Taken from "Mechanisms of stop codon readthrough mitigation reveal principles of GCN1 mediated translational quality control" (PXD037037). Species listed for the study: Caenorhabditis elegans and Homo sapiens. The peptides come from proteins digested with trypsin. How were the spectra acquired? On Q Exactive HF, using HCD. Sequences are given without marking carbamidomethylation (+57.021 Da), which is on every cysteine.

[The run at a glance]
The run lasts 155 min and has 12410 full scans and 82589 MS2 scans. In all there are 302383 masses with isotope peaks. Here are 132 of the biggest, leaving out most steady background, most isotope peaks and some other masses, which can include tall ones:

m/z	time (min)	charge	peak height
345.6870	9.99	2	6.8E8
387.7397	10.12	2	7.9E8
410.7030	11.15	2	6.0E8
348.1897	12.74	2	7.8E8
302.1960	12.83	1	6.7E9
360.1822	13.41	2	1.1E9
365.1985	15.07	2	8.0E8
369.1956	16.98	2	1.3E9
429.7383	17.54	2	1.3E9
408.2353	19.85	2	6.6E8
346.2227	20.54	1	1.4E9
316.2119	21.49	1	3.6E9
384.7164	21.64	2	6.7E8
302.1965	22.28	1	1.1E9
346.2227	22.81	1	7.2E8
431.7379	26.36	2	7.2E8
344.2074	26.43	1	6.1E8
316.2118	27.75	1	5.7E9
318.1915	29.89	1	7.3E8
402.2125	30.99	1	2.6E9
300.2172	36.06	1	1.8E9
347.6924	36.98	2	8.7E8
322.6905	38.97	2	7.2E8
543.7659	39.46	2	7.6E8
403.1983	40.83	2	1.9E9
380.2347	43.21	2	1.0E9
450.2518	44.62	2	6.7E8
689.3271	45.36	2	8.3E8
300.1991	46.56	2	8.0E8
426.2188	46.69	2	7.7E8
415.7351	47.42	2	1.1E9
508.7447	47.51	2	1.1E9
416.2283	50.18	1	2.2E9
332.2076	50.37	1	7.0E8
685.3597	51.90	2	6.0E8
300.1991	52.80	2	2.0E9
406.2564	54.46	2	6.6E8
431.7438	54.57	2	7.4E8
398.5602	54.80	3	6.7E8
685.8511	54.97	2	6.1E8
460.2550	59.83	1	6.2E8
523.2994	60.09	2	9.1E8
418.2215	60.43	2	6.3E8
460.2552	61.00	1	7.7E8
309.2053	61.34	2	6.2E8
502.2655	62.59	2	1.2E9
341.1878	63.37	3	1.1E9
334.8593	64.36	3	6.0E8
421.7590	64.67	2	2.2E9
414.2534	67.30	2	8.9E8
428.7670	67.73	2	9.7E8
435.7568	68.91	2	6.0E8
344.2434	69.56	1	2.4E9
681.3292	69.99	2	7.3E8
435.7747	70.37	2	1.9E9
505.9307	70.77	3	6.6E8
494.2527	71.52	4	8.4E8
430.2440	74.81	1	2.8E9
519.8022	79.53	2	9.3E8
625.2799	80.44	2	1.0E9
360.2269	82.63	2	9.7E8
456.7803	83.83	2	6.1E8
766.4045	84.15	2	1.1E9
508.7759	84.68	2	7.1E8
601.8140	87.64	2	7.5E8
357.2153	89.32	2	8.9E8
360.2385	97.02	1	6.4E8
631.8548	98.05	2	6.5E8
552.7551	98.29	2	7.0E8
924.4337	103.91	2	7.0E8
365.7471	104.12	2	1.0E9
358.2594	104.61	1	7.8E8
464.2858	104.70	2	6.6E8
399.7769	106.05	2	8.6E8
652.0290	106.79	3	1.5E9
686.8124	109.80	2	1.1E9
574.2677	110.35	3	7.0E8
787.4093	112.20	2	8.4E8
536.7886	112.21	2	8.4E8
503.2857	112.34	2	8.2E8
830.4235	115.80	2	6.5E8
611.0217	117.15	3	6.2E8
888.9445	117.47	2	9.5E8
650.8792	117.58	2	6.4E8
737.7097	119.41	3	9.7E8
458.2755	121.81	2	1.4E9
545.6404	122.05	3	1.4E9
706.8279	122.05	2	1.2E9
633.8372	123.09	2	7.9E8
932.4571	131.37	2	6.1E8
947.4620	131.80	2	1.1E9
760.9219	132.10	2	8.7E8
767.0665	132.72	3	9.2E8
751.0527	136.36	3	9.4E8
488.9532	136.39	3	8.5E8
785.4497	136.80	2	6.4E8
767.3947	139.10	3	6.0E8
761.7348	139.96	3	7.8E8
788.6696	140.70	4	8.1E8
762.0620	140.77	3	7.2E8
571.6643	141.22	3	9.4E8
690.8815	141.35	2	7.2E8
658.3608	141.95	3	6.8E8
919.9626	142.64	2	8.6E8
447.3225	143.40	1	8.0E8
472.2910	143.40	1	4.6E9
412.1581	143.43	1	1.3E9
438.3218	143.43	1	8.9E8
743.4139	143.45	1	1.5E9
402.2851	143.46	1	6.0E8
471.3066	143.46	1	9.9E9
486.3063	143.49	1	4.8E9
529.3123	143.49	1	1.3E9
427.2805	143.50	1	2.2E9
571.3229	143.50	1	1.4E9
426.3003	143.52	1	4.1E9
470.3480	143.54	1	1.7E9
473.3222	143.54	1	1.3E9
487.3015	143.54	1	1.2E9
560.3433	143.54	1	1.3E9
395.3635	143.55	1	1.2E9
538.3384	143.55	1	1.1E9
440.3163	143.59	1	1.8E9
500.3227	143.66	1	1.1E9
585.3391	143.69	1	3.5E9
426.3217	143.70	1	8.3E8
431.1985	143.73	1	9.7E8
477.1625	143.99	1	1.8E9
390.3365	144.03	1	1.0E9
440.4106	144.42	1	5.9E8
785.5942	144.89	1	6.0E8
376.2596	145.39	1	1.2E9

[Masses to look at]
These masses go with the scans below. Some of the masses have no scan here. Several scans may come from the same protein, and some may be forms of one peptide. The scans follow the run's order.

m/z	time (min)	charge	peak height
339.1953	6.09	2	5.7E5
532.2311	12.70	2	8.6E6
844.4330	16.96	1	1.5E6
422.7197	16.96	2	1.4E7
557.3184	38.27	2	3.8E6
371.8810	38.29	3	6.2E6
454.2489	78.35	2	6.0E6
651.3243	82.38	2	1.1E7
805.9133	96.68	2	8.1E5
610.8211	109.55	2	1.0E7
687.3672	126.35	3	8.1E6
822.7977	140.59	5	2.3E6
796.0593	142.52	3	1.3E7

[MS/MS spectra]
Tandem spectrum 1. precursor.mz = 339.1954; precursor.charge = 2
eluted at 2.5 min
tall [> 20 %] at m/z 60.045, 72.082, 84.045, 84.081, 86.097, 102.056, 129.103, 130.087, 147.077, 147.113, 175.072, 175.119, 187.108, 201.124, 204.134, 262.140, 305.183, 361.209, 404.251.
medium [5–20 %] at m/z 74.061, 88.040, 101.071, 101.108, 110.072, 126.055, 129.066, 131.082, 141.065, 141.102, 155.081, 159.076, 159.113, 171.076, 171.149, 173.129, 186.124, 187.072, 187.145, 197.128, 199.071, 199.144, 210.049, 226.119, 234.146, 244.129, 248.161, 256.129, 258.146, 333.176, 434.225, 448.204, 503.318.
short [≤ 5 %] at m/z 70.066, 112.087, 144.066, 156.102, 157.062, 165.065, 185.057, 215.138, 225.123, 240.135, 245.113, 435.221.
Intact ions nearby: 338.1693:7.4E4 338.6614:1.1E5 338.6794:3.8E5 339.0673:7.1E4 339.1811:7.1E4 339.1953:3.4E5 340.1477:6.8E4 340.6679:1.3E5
Fragment ions: none made
Ranking: not identified

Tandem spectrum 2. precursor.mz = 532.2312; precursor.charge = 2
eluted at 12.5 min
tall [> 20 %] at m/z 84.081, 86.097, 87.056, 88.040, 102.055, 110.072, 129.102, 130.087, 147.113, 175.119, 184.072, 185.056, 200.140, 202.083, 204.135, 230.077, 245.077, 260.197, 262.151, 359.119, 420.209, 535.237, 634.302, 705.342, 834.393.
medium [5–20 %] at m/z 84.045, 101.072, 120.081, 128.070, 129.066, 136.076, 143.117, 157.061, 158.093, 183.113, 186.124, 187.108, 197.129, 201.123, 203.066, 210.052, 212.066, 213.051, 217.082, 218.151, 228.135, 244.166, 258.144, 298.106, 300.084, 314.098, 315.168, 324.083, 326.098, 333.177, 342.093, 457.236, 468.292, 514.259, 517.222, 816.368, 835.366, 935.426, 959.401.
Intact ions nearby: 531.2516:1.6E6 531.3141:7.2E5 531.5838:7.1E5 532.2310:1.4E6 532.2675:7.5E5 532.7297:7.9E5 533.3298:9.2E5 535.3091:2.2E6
Fragment ions: 147.113 = y1 | 204.135 = y2 | 333.177 = y3 | 420.209 = y4 | 535.237 = y5 | 634.302 = y6 | 705.342 = y7 | 834.393 = y8 | 230.077 = b2 | 359.119 = b3 | 129.102 = y1-H2O | 130.087 = y1-NH3 | 186.124 = y2-H2O | 187.108 = y2-NH3 | 315.168 = y3-H2O | 517.222 = y5-H2O | 816.368 = y8-H2O | 212.066 = b2-H2O | 213.051 = b2-NH3 | 342.093 = b3-NH3 | 87.056 = a1 | 202.083 = a2 | 185.056 = internal DS-H2O | 203.066 = internal DS | 217.082 = internal SE | 245.077 = internal DE | 84.045 = imm(E-H2O) | 84.081 = imm(K-NH3) | 88.040 = imm(D) | 102.055 = imm(E)
Ranking:
1) NDEAVDSEGK | firm

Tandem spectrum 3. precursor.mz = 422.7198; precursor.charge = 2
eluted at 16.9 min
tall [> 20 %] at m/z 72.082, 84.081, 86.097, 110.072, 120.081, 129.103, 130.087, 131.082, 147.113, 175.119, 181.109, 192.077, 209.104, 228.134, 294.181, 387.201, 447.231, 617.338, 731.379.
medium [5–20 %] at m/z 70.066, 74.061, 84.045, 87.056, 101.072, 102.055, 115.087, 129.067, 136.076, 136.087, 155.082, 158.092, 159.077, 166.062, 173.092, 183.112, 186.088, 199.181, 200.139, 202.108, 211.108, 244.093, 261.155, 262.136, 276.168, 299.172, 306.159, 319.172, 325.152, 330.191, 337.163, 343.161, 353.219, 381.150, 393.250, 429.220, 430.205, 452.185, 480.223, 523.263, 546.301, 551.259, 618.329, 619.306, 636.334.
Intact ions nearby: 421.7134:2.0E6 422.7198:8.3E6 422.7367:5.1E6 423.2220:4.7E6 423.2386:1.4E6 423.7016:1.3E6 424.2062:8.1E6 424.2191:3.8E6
Fragment ions: 147.113 = y1 | 294.181 = y2 | 393.250 = y3 | 636.334 = y5 | 387.201 = y6++ | 209.104 = b2 | 337.163 = b3 | 452.185 = b4 | 551.259 = b5 | 129.103 = y1-H2O | 130.087 = y1-NH3 | 618.329 = y5-H2O | 619.306 = y5-NH3 | 181.109 = a2 | 523.263 = a5 | 343.161 = internal QDV | 381.150 = internal HQD | 480.223 = internal HQDV | 72.082 = imm(V) | 84.045 = imm(Q-NH3) | 84.081 = imm(K-NH3) | 101.072 = imm(Q) | 110.072 = imm(H) | 120.081 = imm(F)
Ranking:
1) AHQDVFK | firm

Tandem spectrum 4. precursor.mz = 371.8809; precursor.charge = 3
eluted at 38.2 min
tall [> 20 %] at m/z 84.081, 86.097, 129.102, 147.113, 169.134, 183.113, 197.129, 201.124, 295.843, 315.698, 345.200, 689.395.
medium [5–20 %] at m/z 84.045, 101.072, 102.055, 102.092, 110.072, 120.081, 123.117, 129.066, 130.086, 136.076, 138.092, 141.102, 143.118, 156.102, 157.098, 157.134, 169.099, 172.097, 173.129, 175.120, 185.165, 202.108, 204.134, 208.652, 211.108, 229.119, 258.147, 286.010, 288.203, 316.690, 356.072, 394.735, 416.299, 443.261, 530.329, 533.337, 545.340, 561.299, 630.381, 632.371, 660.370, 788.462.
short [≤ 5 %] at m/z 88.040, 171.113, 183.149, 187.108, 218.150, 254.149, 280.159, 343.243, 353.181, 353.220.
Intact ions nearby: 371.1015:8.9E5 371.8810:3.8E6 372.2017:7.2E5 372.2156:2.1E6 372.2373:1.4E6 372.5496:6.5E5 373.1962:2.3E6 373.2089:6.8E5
Fragment ions: 147.113 = y1 | 416.299 = y3 | 208.652 = y3++ | 545.340 = y4 | 632.371 = y5 | 316.690 = y5++ | 689.395 = y6 | 345.200 = y6++ | 788.462 = y7 | 394.735 = y7++ | 443.261 = y8++ | 295.843 = y8+++ | 229.119 = b2 | 129.102 = y1-H2O | 130.086 = y1-NH3 | 211.108 = b2-H2O | 102.055 = a1 | 201.124 = a2 | 254.149 = internal PVG | 353.220 = internal VPVG | 84.045 = imm(E-H2O) | 84.081 = imm(K-NH3) | 86.097 = imm(L/I)
Ranking:
1) EVPVGSEIRK | firm

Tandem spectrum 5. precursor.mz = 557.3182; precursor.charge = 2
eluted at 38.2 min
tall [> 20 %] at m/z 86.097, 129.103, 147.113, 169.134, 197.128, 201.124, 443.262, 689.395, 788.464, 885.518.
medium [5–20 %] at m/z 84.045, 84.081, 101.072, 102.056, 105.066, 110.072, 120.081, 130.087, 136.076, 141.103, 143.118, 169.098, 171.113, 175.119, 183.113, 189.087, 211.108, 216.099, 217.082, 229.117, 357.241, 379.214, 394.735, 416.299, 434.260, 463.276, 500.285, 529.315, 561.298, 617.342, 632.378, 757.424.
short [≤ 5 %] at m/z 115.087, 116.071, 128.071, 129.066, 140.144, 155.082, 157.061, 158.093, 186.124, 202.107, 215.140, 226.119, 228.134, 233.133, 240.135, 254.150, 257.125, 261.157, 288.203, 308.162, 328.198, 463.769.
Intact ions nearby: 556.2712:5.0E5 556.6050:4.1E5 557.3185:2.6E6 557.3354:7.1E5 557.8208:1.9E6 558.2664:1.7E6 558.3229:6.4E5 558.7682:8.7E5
Same neutral mass as scan 4, at another charge and at about the same time. Recurring here: scan 4's b2, y1, y3, y5, y6, y7, y7++ and y8++.
Fragment ions: 147.113 = y1 | 416.299 = y3 | 632.378 = y5 | 689.395 = y6 | 788.464 = y7 | 394.735 = y7++ | 885.518 = y8 | 443.262 = y8++ | 229.117 = b2 | 129.103 = y1-H2O | 130.087 = y1-NH3 | 434.260 = y8-H2O++ | 211.108 = b2-H2O | 308.162 = b3-H2O | 102.056 = a1 | 201.124 = a2 | 169.134 = internal VP-CO | 189.087 = internal SE-CO | 197.128 = internal VP | 217.082 = internal SE | 254.150 = internal PVG | 84.045 = imm(E-H2O) | 84.081 = imm(K-NH3) | 86.097 = imm(L/I)
Ranking:
1) EVPVGSEIRK | firm

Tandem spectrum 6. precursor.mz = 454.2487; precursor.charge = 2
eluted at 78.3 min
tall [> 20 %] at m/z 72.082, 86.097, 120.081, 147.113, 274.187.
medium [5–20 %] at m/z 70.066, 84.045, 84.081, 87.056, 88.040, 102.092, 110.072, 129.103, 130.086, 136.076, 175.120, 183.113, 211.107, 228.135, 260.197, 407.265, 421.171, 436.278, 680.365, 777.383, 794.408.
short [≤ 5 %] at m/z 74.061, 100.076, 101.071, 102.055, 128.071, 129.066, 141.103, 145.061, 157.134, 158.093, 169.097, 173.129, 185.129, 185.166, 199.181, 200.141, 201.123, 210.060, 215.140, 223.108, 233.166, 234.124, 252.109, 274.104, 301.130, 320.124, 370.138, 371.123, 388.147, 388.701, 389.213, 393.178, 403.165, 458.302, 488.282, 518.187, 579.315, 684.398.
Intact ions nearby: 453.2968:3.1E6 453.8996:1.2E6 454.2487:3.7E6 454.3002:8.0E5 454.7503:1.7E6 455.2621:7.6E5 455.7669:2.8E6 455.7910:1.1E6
Fragment ions: 147.113 = y1 | 260.197 = y2 | 407.265 = y3 | 579.315 = y5 | 680.365 = y6 | 794.408 = y7 | 228.135 = b2 | 129.103 = y1-H2O | 130.086 = y1-NH3 | 777.383 = y7-NH3 | 388.701 = y7-H2O++ | 211.107 = b2-NH3 | 200.141 = a2 | 274.104 = internal TGD | 320.124 = internal GDF | 388.147 = internal NTGD | 421.171 = internal TGDF | 74.061 = imm(T) | 84.081 = imm(K-NH3) | 86.097 = imm(L/I) | 87.056 = imm(N) | 88.040 = imm(D) | 120.081 = imm(F)
Ranking:
1) LNTGDFIK | firm

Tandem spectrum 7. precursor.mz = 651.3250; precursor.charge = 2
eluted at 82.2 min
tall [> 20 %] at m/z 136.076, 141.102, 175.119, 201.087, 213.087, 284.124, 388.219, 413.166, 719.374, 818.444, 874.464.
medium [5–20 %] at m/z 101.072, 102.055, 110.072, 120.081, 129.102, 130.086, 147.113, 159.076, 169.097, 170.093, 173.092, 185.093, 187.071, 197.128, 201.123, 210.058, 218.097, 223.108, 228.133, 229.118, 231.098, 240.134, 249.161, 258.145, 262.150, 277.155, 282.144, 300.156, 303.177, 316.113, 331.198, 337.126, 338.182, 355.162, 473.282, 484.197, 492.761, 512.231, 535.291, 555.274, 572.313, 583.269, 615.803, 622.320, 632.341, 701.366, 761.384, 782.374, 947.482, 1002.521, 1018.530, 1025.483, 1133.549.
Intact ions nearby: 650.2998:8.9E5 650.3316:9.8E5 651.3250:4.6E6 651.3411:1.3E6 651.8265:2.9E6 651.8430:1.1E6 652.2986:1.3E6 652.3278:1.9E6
Fragment ions: 147.113 = y1 | 331.198 = y3 | 388.219 = y4 | 535.291 = y5 | 622.320 = y6 | 719.374 = y7 | 818.444 = y8 | 947.482 = y9 | 1018.530 = y10 | 1133.549 = y11 | 615.803 = y12++ | 169.097 = b2 | 284.124 = b3 | 355.162 = b4 | 583.269 = b6 | 129.102 = y1-H2O | 130.086 = y1-NH3 | 701.366 = y7-H2O | 141.102 = a2 | 555.274 = a6 | 159.076 = internal DA-CO | 173.092 = internal AE-CO | 185.093 = internal PS | 187.071 = internal DA | 197.128 = internal VP | 201.087 = internal AE | 201.123 = internal EV-CO | 213.087 = internal PD | 229.118 = internal EV | 282.144 = internal AEV-H2O | 300.156 = internal AEV | 316.113 = internal DAE | 413.166 = internal PDAE | 102.055 = imm(E) | 120.081 = imm(F)
Ranking:
1) APDAEVPSFGPSK | firm

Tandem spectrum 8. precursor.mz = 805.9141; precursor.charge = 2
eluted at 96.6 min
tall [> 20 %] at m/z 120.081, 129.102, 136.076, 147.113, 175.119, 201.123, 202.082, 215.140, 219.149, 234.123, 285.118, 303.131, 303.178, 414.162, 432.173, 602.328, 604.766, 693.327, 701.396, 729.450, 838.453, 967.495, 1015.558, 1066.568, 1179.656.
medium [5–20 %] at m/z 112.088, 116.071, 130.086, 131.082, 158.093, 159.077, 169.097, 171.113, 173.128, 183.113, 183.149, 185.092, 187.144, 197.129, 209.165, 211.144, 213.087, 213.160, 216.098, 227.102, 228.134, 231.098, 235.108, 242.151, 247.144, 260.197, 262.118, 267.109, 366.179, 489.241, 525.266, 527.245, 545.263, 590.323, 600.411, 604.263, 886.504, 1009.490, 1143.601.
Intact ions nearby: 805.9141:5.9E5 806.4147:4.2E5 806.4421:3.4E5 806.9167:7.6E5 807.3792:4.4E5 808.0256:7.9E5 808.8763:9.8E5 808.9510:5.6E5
Fragment ions: 175.119 = y1 | 303.178 = y3 | 489.241 = y5 | 602.328 = y6 | 701.396 = y7 | 838.453 = y8 | 967.495 = y9 | 1066.568 = y10 | 1179.656 = y11 | 590.323 = y11++ | 202.082 = b2 | 303.131 = b3 | 432.173 = b4 | 545.263 = b5 | 1009.490 = b9 | 158.093 = y1-NH3 | 525.266 = y10-NH3++ | 285.118 = b3-H2O | 414.162 = b4-H2O | 527.245 = b5-H2O | 213.087 = internal TE-H2O | 213.160 = internal IV | 216.098 = internal NT | 231.098 = internal TE | 267.109 = internal EH | 366.179 = internal VEH | 112.088 = imm(R-NH3)
Ranking:
1) SNTEIVEHVLADGAR | firm

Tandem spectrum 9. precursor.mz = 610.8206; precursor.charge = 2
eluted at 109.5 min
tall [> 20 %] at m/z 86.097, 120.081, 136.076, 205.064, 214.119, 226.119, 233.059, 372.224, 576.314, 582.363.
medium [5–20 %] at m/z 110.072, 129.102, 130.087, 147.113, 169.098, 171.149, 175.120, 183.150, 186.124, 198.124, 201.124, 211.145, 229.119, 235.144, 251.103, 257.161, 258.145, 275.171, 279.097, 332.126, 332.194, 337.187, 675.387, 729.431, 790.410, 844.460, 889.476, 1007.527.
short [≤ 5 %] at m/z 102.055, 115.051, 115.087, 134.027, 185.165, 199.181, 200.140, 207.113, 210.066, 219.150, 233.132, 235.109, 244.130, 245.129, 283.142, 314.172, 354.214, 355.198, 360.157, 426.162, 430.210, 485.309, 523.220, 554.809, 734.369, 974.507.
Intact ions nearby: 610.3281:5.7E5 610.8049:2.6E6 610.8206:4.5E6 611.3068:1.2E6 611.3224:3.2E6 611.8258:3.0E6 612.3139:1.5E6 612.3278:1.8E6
Fragment ions: 147.113 = y1 | 275.171 = y2 | 372.224 = y3 | 485.309 = y4 | 582.363 = y5 | 729.431 = y6 | 844.460 = y7 | 1007.527 = y8 | 115.051 = b2 | 214.119 = b3 | 129.102 = y1-H2O | 130.087 = y1-NH3 | 257.161 = y2-H2O | 258.145 = y2-NH3 | 354.214 = y3-H2O | 355.198 = y3-NH3 | 186.124 = a3 | 183.150 = internal PL-CO | 198.124 = internal PQ-CO | 211.145 = internal PL | 226.119 = internal PQ | 245.129 = internal FP | 251.103 = internal YD-CO | 279.097 = internal YD | 360.157 = internal DFP | 523.220 = internal YDFP | 86.097 = imm(L/I) | 120.081 = imm(F) | 136.076 = imm(Y)
Ranking:
1) GGVYDFPLPQK | firm

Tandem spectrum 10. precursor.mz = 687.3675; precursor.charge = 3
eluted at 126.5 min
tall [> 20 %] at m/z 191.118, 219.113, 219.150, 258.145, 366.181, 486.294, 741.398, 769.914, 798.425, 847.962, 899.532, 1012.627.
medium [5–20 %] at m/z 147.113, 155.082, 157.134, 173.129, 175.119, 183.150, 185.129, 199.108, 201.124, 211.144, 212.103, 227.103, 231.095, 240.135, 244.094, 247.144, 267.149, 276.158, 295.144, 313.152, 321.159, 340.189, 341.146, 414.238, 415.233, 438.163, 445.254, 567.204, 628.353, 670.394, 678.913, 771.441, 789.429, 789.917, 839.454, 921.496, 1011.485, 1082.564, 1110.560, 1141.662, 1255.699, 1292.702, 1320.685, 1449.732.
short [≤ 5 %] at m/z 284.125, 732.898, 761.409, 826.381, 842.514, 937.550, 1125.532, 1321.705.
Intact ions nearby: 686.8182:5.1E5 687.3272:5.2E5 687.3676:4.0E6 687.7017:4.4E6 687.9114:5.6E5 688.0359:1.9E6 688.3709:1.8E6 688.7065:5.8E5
Fragment ions: 147.113 = y1 | 276.158 = y2 | 486.294 = y4 | 842.514 = y7 | 899.532 = y8 | 1012.627 = y9 | 1141.662 = y10 | 1255.699 = y11 | 628.353 = y11++ | 741.398 = y13++ | 769.914 = y14++ | 798.425 = y15++ | 847.962 = y16++ | 921.496 = y17++ | 219.113 = b2 | 366.181 = b3 | 258.145 = y2-H2O | 732.898 = y13-NH3++ | 761.409 = y14-NH3++ | 789.429 = y15-H2O++ | 789.917 = y15-NH3++ | 839.454 = y16-NH3++ | 191.118 = a2 | 155.082 = internal GP | 183.150 = internal PI-CO | 199.108 = internal PE-CO | 211.144 = internal PI | 212.103 = internal GGP | 219.150 = internal FV-CO | 227.103 = internal PE | 244.094 = internal EN | 247.144 = internal FV | 267.149 = internal FF-CO | 284.125 = internal GPE | 295.144 = internal FF | 340.189 = internal PIE | 341.146 = internal PEN
Ranking:
1) AFFVGGPENELGTRVPIEK | firm

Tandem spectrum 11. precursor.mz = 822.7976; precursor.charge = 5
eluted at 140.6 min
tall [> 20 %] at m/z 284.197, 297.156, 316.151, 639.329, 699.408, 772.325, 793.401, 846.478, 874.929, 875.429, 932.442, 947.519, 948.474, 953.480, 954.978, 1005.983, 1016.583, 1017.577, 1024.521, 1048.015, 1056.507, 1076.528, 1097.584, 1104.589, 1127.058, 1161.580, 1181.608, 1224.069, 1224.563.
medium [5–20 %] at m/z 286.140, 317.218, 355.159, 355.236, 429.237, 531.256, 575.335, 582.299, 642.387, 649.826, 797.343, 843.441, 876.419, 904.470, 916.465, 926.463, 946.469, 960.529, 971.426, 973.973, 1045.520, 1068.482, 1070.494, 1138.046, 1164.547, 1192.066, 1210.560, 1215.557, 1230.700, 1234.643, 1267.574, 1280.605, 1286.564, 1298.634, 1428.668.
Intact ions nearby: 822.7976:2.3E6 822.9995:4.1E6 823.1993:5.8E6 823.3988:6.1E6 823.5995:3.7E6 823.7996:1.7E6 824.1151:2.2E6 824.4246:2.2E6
Fragment ions: 582.299 = y4 | 639.329 = y5 | 953.480 = y8 | 1024.521 = y9 | 1161.580 = y10 | 1298.634 = y11 | 649.826 = y11++ | 793.401 = y14++ | 874.929 = y15++ | 948.474 = y16++ | 1005.983 = y17++ | 1056.507 = y18++ | 1138.046 = y19++ | 1224.069 = y21++ | 1280.605 = y22++ | 1428.668 = y25++ | 284.197 = b3 | 355.236 = b4 | 575.335 = y5-CH4SO | 960.529 = y9-CH4SO | 1097.584 = y10-CH4SO | 1234.643 = y11-CH4SO | 916.465 = y16-CH4SO++ | 1192.066 = y21-CH4SO++ | 1215.557 = y21-NH3++ | 286.140 = internal IGD | 297.156 = internal PAQ | 875.429 = y15++ M+1 | 1224.563 = y21++ M+1
Ranking:
1) ALVAQSDATM[Oxidation]HLPAQIGDYTDFYSSIHHATNVGIM[Oxidation]FR | good

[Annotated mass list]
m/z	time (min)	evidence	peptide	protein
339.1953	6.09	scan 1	no label	-
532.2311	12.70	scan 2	NDEAVDSEGK	ent-1
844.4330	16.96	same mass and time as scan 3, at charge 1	AHQDVFK	fah-1
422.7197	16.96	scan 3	AHQDVFK	fah-1
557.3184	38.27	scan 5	EVPVGSEIRK	fah-1
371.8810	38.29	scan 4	EVPVGSEIRK	fah-1
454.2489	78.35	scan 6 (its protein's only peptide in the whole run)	LNTGDFIK	C35A5.6 (rests on one peptide)
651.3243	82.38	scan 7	APDAEVPSFGPSK	fah-1
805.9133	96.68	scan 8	SNTEIVEHVLADGAR	Armadillo repeat-containing protein 4 (Q9U210)
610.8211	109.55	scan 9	GGVYDFPLPQK	ent-1
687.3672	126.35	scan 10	AFFVGGPENELGTRVPIEK	fah-1
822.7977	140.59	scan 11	ALVAQSDATM[Oxidation]HLPAQIGDYTDFYSSIHHATNVGIM[Oxidation]FR	fah-1
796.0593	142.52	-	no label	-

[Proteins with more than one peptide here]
- Scans 2 and 9: 2 peptides of Equilibrative nucleoside transporter 1 (ent-1, G5EDJ3). These scans cover residues 253-262 and 304-314 of its 445 residues.
- Scans 3, 4, 5, 7, 10 and 11: 5 peptides of Fumarylacetoacetase (fah-1, Q94272). These scans cover residues 58-64, 107-143, 183-195, 204-222 and 374-383 of its 418 residues.